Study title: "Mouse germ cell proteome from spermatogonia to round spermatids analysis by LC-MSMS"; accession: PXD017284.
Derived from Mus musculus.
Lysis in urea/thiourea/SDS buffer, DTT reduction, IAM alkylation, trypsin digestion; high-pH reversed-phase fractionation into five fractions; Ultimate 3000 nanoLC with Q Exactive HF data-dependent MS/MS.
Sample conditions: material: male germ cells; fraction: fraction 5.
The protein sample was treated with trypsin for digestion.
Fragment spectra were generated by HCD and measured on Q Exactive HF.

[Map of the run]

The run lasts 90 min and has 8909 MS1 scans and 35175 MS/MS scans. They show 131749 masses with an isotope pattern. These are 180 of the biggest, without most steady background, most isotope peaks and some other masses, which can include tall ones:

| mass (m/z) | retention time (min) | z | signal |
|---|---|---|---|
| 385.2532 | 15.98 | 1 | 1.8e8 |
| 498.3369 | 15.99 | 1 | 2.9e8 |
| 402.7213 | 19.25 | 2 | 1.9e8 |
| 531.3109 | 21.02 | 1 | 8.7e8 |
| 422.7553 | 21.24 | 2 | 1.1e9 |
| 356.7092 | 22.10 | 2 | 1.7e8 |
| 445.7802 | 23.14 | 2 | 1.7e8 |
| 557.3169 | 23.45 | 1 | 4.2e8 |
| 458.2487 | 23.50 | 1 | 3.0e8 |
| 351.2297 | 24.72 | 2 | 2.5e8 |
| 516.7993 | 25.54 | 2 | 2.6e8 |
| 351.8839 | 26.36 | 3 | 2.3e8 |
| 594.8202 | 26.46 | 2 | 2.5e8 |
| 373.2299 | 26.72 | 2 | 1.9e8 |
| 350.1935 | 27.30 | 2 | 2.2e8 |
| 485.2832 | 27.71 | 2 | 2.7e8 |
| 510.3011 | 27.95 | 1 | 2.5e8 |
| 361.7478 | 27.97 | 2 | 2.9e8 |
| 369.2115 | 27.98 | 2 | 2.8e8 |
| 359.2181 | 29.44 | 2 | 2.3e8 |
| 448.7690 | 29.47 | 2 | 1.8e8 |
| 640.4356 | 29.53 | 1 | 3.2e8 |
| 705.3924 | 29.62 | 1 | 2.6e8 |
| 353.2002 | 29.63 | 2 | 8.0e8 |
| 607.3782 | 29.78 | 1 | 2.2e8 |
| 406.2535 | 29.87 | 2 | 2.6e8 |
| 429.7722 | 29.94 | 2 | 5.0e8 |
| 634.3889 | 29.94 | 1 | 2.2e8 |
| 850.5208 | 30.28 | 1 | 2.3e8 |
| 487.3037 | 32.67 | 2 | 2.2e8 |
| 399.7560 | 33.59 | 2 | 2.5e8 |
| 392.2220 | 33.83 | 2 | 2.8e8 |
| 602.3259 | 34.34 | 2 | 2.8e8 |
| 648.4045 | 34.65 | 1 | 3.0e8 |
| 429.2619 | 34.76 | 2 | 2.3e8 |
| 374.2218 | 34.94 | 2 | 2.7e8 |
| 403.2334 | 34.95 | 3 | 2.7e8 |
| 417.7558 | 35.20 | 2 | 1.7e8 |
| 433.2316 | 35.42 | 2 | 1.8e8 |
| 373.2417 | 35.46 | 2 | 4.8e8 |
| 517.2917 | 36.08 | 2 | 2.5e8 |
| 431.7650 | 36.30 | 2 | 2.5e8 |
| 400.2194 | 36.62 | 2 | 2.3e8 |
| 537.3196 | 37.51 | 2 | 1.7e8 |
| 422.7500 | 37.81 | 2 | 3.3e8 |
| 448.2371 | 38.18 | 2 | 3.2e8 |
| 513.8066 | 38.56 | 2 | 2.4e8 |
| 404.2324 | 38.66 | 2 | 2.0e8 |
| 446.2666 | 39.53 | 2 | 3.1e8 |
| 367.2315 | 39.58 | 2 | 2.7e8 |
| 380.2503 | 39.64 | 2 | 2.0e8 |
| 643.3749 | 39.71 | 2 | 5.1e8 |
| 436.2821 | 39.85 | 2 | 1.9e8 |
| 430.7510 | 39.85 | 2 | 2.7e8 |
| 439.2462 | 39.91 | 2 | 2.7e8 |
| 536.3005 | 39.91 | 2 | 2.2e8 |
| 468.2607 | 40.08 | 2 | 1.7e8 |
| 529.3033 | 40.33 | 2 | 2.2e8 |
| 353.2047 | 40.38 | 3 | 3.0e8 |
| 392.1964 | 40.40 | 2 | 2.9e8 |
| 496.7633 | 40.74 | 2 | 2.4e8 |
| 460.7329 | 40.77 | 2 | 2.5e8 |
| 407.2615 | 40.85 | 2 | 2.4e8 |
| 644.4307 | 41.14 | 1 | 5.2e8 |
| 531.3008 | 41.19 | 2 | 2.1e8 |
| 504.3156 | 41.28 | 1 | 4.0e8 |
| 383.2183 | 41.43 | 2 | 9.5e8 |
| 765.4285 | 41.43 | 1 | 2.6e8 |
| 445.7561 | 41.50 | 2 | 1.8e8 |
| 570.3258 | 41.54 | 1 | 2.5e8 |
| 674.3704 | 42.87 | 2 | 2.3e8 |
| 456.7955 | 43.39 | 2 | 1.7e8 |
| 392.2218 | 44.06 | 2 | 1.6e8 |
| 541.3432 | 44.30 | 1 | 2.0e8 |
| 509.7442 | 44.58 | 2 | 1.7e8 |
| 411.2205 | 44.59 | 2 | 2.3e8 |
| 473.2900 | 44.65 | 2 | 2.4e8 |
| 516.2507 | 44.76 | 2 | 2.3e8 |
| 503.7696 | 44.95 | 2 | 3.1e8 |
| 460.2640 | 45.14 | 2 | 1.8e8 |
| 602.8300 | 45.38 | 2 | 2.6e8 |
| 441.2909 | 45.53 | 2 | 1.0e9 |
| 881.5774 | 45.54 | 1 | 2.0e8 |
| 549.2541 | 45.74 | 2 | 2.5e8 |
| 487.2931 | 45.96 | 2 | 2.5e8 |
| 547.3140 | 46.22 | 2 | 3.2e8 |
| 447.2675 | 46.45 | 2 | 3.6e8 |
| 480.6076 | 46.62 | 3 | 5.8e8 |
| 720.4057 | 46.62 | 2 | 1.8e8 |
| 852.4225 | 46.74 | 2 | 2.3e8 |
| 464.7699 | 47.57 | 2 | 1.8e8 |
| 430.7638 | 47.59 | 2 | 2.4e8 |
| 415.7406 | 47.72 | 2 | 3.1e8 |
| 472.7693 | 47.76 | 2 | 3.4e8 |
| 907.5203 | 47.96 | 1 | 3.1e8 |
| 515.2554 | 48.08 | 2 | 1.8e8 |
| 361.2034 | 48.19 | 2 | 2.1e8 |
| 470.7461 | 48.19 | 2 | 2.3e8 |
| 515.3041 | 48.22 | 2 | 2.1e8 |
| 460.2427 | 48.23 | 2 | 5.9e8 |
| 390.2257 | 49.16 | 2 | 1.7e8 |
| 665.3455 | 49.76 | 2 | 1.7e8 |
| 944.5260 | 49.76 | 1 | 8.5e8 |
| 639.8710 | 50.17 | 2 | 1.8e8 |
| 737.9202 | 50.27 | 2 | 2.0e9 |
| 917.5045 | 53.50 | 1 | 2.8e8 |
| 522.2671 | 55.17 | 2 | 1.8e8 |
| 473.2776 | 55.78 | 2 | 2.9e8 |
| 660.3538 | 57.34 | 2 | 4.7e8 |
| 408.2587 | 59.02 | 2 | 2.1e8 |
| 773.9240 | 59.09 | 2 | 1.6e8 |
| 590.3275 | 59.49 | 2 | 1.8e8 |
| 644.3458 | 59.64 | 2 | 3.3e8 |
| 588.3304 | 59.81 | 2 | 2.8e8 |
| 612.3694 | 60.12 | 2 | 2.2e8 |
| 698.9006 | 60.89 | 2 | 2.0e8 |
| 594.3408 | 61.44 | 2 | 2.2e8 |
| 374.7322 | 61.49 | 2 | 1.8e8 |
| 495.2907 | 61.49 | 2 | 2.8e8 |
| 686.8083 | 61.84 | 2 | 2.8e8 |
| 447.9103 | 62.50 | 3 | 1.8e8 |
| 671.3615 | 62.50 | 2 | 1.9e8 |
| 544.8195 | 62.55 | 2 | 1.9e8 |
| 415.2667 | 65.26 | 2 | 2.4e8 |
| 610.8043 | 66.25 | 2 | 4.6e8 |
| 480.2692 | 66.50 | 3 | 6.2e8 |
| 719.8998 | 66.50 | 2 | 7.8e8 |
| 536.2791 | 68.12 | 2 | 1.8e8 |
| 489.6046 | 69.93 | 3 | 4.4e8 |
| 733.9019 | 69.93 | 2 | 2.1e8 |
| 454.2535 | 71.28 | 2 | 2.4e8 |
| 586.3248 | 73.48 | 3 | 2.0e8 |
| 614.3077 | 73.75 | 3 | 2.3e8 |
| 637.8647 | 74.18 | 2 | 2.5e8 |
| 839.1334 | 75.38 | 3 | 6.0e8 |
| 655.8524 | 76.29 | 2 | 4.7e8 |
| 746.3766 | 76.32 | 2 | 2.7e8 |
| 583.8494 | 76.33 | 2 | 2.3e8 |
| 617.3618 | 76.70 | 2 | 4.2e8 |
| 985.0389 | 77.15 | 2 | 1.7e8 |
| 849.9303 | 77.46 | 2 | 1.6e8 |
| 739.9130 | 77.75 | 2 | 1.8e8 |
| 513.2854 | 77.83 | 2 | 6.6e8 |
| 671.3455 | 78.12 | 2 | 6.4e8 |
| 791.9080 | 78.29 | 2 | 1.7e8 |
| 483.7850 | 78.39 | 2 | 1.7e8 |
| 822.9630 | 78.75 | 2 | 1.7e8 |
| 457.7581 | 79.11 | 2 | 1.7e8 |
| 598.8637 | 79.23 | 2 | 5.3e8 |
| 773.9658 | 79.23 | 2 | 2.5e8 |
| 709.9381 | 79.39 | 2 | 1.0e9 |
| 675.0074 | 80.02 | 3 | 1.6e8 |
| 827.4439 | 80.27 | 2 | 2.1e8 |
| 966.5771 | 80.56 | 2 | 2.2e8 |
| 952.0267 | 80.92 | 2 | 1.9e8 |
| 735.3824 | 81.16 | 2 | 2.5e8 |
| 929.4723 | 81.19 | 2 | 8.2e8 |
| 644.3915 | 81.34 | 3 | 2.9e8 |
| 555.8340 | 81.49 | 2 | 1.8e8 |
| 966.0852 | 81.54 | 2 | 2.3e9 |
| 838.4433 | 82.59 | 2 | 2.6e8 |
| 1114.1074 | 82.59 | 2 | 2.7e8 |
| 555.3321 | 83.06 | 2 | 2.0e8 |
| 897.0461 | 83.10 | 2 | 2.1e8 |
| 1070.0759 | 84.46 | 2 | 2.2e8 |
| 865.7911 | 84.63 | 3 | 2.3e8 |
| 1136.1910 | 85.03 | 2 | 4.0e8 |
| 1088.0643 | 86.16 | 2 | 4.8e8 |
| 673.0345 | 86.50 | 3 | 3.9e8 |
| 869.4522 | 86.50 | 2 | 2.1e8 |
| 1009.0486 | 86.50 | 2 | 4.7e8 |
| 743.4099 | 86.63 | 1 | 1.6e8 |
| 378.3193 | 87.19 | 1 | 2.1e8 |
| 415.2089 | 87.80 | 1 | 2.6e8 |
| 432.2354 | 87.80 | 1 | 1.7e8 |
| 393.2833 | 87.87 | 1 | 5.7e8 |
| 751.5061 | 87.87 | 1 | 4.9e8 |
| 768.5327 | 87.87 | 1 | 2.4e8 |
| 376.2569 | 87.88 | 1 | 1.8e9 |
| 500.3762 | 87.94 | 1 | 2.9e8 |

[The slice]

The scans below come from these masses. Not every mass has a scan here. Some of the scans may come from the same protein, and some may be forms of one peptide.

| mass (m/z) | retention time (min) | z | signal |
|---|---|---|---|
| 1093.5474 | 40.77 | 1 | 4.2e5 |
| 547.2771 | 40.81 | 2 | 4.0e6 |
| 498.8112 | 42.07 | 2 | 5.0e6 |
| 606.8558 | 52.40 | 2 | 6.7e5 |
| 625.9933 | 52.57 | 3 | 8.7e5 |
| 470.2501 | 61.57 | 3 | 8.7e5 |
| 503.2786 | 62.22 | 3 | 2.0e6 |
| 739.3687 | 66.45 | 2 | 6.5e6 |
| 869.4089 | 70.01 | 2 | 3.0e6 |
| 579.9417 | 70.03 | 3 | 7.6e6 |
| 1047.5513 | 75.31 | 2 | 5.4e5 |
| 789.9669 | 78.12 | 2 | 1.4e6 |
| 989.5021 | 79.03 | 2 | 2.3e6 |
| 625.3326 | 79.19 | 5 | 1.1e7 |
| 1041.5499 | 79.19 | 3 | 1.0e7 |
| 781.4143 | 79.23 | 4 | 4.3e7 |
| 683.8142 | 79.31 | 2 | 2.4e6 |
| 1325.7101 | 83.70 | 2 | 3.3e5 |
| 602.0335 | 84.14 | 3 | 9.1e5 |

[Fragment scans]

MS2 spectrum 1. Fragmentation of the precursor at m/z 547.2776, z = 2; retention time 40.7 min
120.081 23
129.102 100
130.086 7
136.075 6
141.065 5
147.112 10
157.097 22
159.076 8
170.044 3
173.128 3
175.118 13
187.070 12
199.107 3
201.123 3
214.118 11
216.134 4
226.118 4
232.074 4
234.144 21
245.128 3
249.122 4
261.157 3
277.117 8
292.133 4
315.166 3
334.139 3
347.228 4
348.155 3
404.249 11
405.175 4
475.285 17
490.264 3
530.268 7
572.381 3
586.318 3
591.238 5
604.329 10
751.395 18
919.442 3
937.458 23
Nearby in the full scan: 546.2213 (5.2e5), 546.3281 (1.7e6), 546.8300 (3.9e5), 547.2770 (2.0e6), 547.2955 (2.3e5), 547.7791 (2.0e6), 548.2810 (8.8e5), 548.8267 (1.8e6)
Best candidate: GVGEFEAGISK - 99%
Source protein: Elongation factor 1-alpha 1 (Eef1a1, P10126) (or a close relative)
Fragment ions:
- F immonium, 120.081
- a(2)+, 129.102
- y(1)-NH3+, 130.086
- y(1)+, 147.112
- b(2)+, 157.097
- internal-GE-CO, 159.076
- internal-IS-CO, 173.128
- internal-GE, 187.070
- internal-IS, 201.123
- b(3)+, 214.118
- y(2)-H2O+, 216.134
- y(2)+, 234.144
- internal-EF-CO, 249.122
- internal-EF, 277.117
- internal-GEF, 334.139
- y(3)+, 347.228
- internal-FEA, 348.155
- y(4)+, 404.249
- internal-FEAG, 405.175
- y(5)+, 475.285
- y(6)-H2O+, 586.318
- y(6)+, 604.329
- y(7)+, 751.395
- y(9)-H2O+, 919.442
- y(9)+, 937.458

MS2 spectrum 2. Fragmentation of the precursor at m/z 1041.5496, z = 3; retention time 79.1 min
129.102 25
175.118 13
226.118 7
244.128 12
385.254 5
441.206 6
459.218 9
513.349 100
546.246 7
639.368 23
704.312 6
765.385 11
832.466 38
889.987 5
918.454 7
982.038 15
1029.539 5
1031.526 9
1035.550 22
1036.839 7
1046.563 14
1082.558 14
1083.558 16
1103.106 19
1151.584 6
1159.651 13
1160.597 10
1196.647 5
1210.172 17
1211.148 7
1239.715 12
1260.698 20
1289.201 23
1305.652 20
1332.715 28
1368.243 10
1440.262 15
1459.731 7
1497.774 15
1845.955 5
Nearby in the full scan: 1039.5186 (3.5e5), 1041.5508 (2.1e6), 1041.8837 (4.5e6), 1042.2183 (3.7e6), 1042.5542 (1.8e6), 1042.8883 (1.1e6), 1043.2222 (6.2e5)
Best candidate: KDGSASGTTLLEALDC(cam)ILPPTRPTDKPLR - 99%
Source protein: Elongation factor 1-alpha 1 (Eef1a1, P10126)
Fragment ions:
- y(1)+, 175.118
- b(2)-H2O+, 226.118
- b(2)+, 244.128
- y(3)+, 385.254
- b(5)-H2O+, 441.206
- b(5)+, 459.218
- y(4)+, 513.349
- b(6)+, 546.246
- y(11)++, 639.368
- b(8)+, 704.312
- y(14)++, 832.466
- y(15)++, 889.987
- b(10)+, 918.454
- y(17)++, 982.038
- b(11)+, 1031.526
- p-H2O+++, 1035.550
- y(18)++, 1046.563
- y(19)++, 1103.106
- y(20)++, 1159.651
- y(21)++, 1210.172
- y(22)++, 1260.698
- y(23)++, 1289.201
- b(25)++, 1305.652
- y(24)++, 1332.715
- y(25)++, 1368.243
- y(27)++, 1440.262
- b(15)+, 1459.731
- y(28)++, 1497.774

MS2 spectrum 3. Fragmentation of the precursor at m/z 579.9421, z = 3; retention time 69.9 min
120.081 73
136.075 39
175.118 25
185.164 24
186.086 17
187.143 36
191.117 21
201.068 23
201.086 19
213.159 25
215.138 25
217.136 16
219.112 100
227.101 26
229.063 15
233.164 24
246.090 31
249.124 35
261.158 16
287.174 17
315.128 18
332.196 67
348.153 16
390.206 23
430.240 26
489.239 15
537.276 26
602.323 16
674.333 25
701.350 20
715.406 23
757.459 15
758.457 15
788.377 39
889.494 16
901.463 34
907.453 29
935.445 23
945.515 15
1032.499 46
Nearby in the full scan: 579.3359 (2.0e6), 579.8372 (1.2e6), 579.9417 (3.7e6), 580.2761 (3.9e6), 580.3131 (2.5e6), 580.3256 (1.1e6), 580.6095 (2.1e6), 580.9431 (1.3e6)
Best candidate: MNAEFIMLNHFSQR - 99%
Source protein: Zinc phosphodiesterase ELAC protein 2 (Elac2, Q80Y81)
Fragment ions:
- F immonium, 120.081
- y(1)+, 175.118
- b(2)-NH3+, 229.063
- b(2)+, 246.090
- internal-NAE, 315.128
- internal-AEF, 348.153
- y(3)+, 390.206
- y(4)+, 537.276
- y(5)+, 674.333
- y(6)+, 788.377
- y(7)+, 901.463
- y(8)+, 1032.499

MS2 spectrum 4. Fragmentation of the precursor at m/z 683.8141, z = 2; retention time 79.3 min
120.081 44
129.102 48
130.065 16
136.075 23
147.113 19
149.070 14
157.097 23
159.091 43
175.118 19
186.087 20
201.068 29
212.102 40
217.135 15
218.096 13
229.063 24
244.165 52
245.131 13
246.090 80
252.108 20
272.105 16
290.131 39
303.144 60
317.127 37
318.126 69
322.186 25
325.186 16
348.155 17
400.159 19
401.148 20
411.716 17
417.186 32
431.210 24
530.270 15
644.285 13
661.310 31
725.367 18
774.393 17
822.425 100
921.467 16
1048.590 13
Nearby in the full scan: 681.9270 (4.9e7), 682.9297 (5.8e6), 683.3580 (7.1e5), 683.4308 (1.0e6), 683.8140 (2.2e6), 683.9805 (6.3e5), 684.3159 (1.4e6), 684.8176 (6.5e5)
Against scan 3, the neutral mass is about 371.19 Da lighter. Recurring here: scan 3's b(2)+. Moved by the same mass: that scan's y(5)+ to 303.144 (y(2)+ here), y(6)+ to 417.186 (y(3)+ here), y(7)+ to 530.270 (y(4)+ here), y(8)+ to 661.310 (y(5)+ here).
Best candidate: MNAEFIMLNHF - 99%
Source protein: Zinc phosphodiesterase ELAC protein 2 (Elac2, Q80Y81)
Fragment ions:
- F immonium, 120.081
- a(2)+, 218.096
- b(2)-NH3+, 229.063
- b(2)+, 246.090
- y(2)+, 303.144
- b(3)+, 317.127
- internal-AEF, 348.155
- y(3)-NH3+, 400.159
- y(3)+, 417.186
- y(4)+, 530.270
- y(5)-NH3+, 644.285
- y(5)+, 661.310
- y(6)+, 774.393
- y(7)+, 921.467

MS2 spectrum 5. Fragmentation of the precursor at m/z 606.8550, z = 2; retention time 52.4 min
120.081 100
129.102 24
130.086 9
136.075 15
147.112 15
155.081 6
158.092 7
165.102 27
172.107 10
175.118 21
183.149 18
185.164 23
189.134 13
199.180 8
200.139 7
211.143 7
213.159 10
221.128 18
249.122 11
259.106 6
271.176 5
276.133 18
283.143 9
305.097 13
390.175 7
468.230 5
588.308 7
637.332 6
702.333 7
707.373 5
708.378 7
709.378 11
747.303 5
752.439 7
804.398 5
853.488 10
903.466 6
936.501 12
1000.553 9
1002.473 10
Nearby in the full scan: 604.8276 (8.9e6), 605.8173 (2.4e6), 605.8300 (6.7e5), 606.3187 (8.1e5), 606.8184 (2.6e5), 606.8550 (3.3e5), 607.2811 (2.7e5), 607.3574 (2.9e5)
Best candidate: VLFTALNHGLK - 90%
Source protein: Sphingomyelin phosphodiesterase (Smpd1, Q04519)
Fragment ions:
- F immonium, 120.081
- y(1)-H2O+, 129.102
- y(1)-NH3+, 130.086
- y(1)+, 147.112
- a(2)+, 185.164
- b(2)+, 213.159
- y(7)+, 752.439
- y(8)+, 853.488
- y(9)+, 1000.553

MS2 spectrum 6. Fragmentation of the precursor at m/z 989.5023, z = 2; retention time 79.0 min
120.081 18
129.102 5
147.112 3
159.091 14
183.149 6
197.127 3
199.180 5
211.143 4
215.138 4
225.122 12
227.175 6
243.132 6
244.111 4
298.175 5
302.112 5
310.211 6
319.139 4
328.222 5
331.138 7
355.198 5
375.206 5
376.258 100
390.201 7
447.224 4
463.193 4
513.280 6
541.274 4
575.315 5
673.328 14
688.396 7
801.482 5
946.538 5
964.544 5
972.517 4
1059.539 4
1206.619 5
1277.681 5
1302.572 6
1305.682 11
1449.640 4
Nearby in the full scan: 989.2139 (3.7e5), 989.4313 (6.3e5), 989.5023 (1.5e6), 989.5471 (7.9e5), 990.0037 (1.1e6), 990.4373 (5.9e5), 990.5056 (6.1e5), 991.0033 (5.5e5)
Best candidate: KIGYNPDTVAFVPISGWN - 90%
Source protein: Elongation factor 1-alpha 1 (Eef1a1, P10126)
Fragment ions:
- F immonium, 120.081
- W immonium, 159.091
- internal-PIS, 298.175
- y(2)-NH3+, 302.112
- internal-VPI, 310.211
- y(2)+, 319.139
- internal-SGW, 331.138
- internal-PISG, 355.198
- y(4)+, 463.193
- internal-PISGW, 541.274
- y(6)+, 673.328
- b(10)+, 1059.539
- b(11)+, 1206.619
- a(12)+, 1277.681
- b(12)+, 1305.682

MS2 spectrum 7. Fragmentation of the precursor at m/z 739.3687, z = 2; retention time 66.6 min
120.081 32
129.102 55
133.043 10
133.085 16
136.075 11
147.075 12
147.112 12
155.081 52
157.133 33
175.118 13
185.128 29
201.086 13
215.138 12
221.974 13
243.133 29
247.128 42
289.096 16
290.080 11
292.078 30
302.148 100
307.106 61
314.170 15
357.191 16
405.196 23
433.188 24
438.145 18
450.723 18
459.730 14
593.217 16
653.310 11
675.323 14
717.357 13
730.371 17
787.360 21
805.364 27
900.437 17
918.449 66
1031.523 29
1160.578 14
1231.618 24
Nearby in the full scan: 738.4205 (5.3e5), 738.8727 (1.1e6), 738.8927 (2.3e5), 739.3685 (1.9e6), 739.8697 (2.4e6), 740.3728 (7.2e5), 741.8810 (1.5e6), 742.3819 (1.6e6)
Best candidate: KDGSASGTTLLEALD - 90%
Source protein: Elongation factor 1-alpha 1 (Eef1a1, P10126)
Fragment ions:
- y(2)+, 247.128
- internal-LEA, 314.170
- b(10)-H2O++, 450.723
- b(10)++, 459.730
- p-H2O++, 730.371
- b(9)-H2O+, 787.360
- b(9)+, 805.364
- b(10)-H2O+, 900.437
- b(10)+, 918.449
- b(11)+, 1031.523
- b(12)+, 1160.578
- b(13)+, 1231.618

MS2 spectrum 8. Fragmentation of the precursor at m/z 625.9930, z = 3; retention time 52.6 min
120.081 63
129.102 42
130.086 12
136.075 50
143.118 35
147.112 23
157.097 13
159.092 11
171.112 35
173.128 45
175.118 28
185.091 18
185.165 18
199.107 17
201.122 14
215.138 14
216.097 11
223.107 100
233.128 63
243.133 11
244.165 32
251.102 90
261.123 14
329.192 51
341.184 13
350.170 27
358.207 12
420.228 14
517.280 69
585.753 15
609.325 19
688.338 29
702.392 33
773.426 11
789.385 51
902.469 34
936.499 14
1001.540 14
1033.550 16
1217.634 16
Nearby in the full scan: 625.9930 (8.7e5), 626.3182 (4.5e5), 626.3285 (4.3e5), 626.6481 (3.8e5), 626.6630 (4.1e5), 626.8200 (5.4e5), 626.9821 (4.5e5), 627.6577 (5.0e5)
Best candidate: LSPYPTPSPPHPLYPGR - 99%
Source protein: Tight junction-associated protein 1 (Tjap1, Q9DCD5)
Fragment ions:
- Y immonium, 136.075
- a(2)+, 173.128
- y(1)+, 175.118
- b(2)+, 201.122
- y(3)+, 329.192
- y(7)++, 420.228
- y(9)++, 517.280
- y(11)++, 609.325
- y(6)+, 702.392
- y(8)+, 936.499
- y(9)+, 1033.550
- y(11)+, 1217.634
Probably mixed in: SYVITGSWNPK (2+, m/z 626.32): y(1)+ 147.112, y(2)+ 244.165, b(2)+ 251.102, b(3)+ 350.170, y(3)+ 358.207, y(6)+ 688.338, y(7)+ 789.385, y(8)+ 902.469, y(9)+ 1001.540

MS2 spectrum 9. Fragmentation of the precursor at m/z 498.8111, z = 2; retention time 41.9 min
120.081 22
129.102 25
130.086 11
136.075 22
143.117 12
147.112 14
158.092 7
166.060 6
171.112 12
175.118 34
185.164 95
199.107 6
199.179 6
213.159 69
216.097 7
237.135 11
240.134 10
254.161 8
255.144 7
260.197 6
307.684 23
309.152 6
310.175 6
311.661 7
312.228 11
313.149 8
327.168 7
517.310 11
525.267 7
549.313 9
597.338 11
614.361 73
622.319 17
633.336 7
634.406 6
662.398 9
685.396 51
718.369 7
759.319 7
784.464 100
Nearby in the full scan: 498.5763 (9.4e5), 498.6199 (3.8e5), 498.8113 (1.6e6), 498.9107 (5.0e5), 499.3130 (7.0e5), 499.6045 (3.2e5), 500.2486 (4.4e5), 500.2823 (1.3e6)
Best candidate: LVVAPTQLR - 99%
Source protein: Zinc phosphodiesterase ELAC protein 2 (Elac2, Q80Y81)
Fragment ions:
- internal-VA-CO, 143.117
- y(1)-NH3+, 158.092
- internal-VA, 171.112
- y(1)+, 175.118
- a(2)+, 185.164
- internal-PT, 199.107
- b(2)+, 213.159
- y(5)++, 307.684
- internal-PTQ-H2O, 309.152
- b(3)+, 312.228
- internal-PTQ, 327.168
- y(4)+, 517.310
- y(5)-NH3+, 597.338
- y(5)+, 614.361
- y(6)+, 685.396
- y(7)+, 784.464

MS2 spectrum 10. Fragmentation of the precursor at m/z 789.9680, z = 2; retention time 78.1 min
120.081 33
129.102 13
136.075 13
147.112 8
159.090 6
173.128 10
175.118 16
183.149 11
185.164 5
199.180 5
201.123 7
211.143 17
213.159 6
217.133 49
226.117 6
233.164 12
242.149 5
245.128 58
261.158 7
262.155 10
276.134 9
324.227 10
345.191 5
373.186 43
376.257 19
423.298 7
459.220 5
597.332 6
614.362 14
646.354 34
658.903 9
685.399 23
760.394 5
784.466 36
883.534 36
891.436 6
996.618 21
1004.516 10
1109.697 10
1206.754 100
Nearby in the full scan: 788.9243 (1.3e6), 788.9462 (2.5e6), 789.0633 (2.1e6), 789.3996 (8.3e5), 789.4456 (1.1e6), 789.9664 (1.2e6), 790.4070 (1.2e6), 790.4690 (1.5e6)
Compared with scan 9, this peptide measures about 582.31 Da heavier. Recurring here: scan 9's y(1)+, y(5)+, y(6)+ and y(7)+.
Best candidate: PFQPLLVVAPTQLR - 99%
Source protein: Zinc phosphodiesterase ELAC protein 2 (Elac2, Q80Y81)
Fragment ions:
- F immonium, 120.081
- y(1)+, 175.118
- internal-PL-CO, 183.149
- internal-LV-CO, 185.164
- internal-PL, 211.143
- internal-LV, 213.159
- a(2)+, 217.133
- internal-QP, 226.117
- internal-QL, 242.149
- b(2)+, 245.128
- internal-FQ, 276.134
- internal-PLL, 324.227
- a(3)+, 345.191
- b(3)+, 373.186
- internal-PLLV, 423.298
- y(5)-NH3+, 597.332
- y(5)+, 614.362
- y(12)-H2O++, 658.903
- y(6)+, 685.399
- y(7)+, 784.466
- y(8)+, 883.534
- y(9)+, 996.618
- y(10)+, 1109.697
- y(11)+, 1206.754

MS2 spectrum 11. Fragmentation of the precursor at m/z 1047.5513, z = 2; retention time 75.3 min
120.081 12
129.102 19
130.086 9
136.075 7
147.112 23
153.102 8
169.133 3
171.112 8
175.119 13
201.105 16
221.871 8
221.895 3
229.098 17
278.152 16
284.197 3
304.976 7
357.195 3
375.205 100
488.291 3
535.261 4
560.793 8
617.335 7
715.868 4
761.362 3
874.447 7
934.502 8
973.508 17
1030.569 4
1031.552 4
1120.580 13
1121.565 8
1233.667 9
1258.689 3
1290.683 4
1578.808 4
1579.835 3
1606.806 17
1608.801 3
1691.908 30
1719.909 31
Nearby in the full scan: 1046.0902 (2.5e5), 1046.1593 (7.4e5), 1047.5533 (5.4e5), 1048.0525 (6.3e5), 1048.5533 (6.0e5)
Best candidate: RSQYPEIVFLGTGSAIPMK - 99%
Source protein: Zinc phosphodiesterase ELAC protein 2 (Elac2, Q80Y81)
Fragment ions:
- F immonium, 120.081
- y(1)-H2O+, 129.102
- y(1)-NH3+, 130.086
- Y immonium, 136.075
- y(1)+, 147.112
- internal-LG, 171.112
- y(2)+, 278.152
- y(3)-H2O+, 357.195
- y(3)+, 375.205
- y(4)+, 488.291
- b(4)+, 535.261
- b(9)++, 560.793
- b(10)++, 617.335
- b(13)-H2O++, 715.868
- b(6)+, 761.362
- b(7)+, 874.447
- b(8)+, 973.508
- b(9)+, 1120.580
- b(10)+, 1233.667
- b(11)+, 1290.683
- b(15)+, 1606.806
- a(16)+, 1691.908
- b(16)+, 1719.909

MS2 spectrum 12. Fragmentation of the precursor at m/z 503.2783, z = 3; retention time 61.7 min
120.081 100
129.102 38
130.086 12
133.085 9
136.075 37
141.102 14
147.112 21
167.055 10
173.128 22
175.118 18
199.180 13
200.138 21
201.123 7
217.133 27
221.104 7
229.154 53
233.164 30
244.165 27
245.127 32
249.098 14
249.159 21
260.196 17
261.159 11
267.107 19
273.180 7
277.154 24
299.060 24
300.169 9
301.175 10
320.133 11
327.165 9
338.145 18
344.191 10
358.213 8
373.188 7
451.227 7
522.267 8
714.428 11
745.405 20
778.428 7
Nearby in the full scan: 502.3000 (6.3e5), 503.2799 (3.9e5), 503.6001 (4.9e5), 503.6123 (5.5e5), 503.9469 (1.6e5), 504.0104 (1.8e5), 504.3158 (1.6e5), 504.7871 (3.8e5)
Best candidate: EHALASLGKPFQPL - 85%
Source protein: Zinc phosphodiesterase ELAC protein 2 (Elac2, Q80Y81)
Fragment ions:
- F immonium, 120.081
- y(2)+, 229.154
- b(2)-H2O+, 249.098
- b(2)+, 267.107
- b(3)-H2O+, 320.133
- b(3)+, 338.145
- internal-PFQ, 373.188
- b(4)+, 451.227
- b(5)+, 522.267

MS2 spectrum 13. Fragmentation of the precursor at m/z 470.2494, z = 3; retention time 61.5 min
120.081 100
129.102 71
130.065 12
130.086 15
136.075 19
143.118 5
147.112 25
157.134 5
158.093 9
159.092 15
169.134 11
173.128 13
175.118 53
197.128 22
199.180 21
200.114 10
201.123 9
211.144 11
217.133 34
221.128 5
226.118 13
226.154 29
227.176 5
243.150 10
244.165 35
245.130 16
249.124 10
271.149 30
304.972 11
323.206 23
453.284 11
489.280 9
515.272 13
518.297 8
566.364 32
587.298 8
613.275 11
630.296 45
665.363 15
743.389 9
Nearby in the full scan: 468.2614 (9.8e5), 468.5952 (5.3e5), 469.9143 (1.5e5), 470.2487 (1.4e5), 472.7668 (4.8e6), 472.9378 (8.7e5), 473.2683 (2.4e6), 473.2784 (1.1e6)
Best candidate: unknown

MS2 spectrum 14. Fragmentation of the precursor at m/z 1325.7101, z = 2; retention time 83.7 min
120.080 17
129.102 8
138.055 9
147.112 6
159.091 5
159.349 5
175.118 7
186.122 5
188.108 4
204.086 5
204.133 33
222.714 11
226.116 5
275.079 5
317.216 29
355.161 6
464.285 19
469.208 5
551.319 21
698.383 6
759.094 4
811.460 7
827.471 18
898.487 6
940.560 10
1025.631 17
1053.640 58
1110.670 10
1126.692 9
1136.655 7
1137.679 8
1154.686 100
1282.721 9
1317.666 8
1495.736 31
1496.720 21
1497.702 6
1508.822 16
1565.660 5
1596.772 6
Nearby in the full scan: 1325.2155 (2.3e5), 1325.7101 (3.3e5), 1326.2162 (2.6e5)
Best candidate: RVTNVGSLLLTPQENESLFSFLGK isolated at M+1 - 99%
Source protein: Actin nucleation-promoting factor WASL (Wasl, Q91YD9)
Fragment ions:
- F immonium, 120.080
- y(1)-H2O+, 129.102
- y(1)+, 147.112
- y(2)-H2O+, 186.122
- y(2)+, 204.133
- internal-PQ, 226.116
- y(3)+, 317.216
- internal-PQE, 355.161
- y(4)+, 464.285
- y(5)+, 551.319
- y(6)+, 698.383
- y(7)+, 811.460
- b(8)+, 827.471
- y(8)+, 898.487
- b(9)+, 940.560
- b(10)+, 1053.640
- a(11)+, 1126.692
- b(11)-NH3+, 1137.679
- b(11)+, 1154.686
- y(13)+, 1495.736
- b(14)+, 1508.822
- y(14)+, 1596.772

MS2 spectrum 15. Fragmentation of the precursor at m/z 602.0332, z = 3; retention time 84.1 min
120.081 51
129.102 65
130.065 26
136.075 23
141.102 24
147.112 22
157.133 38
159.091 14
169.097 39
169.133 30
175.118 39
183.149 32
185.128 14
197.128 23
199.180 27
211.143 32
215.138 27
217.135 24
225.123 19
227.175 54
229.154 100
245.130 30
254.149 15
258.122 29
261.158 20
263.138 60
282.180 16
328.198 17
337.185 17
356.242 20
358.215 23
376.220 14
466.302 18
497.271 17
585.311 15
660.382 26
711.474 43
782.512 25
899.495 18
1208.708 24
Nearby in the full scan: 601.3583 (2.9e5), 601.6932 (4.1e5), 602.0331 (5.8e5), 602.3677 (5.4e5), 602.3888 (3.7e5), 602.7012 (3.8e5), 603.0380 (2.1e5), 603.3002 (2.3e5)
Best candidate: ELGLPVGTAAIAPIIAAVK - 60%
Source protein: Zinc phosphodiesterase ELAC protein 2 (Elac2, Q80Y81), if the peptide is right
Fragment ions:
- y(1)-H2O+, 129.102
- y(1)+, 147.112
- a(2)+, 215.138
- b(2)-H2O+, 225.123
- y(2)-NH3+, 229.154
- internal-PVG, 254.149
- internal-IAP, 282.180
- y(7)++, 356.242
- internal-PIIAA, 466.302
- internal-PVGTAA, 497.271
- y(7)+, 711.474
- y(8)+, 782.512

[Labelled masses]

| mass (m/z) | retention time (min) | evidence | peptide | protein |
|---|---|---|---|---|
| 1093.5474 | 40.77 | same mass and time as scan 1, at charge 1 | GVGEFEAGISK | Eef1a1 (or a close relative) |
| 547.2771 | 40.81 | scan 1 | GVGEFEAGISK | Eef1a1 (or a close relative) |
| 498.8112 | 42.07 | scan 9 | LVVAPTQLR | Elac2 |
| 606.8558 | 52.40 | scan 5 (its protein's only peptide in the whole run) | VLFTALNHGLK | Smpd1 (rests on one peptide) |
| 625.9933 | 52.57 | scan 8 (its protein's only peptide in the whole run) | LSPYPTPSPPHPLYPGR | Tjap1 (rests on one peptide) |
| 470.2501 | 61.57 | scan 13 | unknown | - |
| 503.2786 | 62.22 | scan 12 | EHALASLGKPFQPL | Elac2 |
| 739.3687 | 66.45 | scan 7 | KDGSASGTTLLEALD | Eef1a1 |
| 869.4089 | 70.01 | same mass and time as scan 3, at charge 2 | MNAEFIMLNHFSQR | Elac2 |
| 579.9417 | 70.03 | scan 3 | MNAEFIMLNHFSQR | Elac2 |
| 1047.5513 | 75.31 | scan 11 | RSQYPEIVFLGTGSAIPMK | Elac2 |
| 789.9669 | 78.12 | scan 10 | PFQPLLVVAPTQLR | Elac2 |
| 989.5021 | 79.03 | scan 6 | KIGYNPDTVAFVPISGWN | Eef1a1 |
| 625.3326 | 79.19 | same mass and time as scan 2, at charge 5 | KDGSASGTTLLEALDC(cam)ILPPTRPTDKPLR | Eef1a1 |
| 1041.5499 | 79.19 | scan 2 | KDGSASGTTLLEALDC(cam)ILPPTRPTDKPLR | Eef1a1 |
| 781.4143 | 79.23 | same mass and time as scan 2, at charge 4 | KDGSASGTTLLEALDC(cam)ILPPTRPTDKPLR | Eef1a1 |
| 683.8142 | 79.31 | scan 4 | MNAEFIMLNHF | Elac2 |
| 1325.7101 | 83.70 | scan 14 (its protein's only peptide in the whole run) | RVTNVGSLLLTPQENESLFSFLGK isolated at M+1 | Wasl (rests on one peptide) |
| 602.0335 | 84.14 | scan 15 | ELGLPVGTAAIAPIIAAVK (uncertain) | Elac2, if the peptide is right |

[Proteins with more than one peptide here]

- Scans 1, 2, 6 and 7: 4 peptides of Elongation factor 1-alpha 1 (Eef1a1, P10126). These scans cover residues 119-129, 180-197 and 219-247 of its 462 residues. 1 of the peptides could also come from a close relative.
- Scans 3, 4, 9, 10, 11 and 12: 6 peptides of Zinc phosphodiesterase ELAC protein 2 (Elac2, Q80Y81). These scans cover residues 473-491, 559-581 and 711-724 of its 831 residues. Scan 15 may belong here too.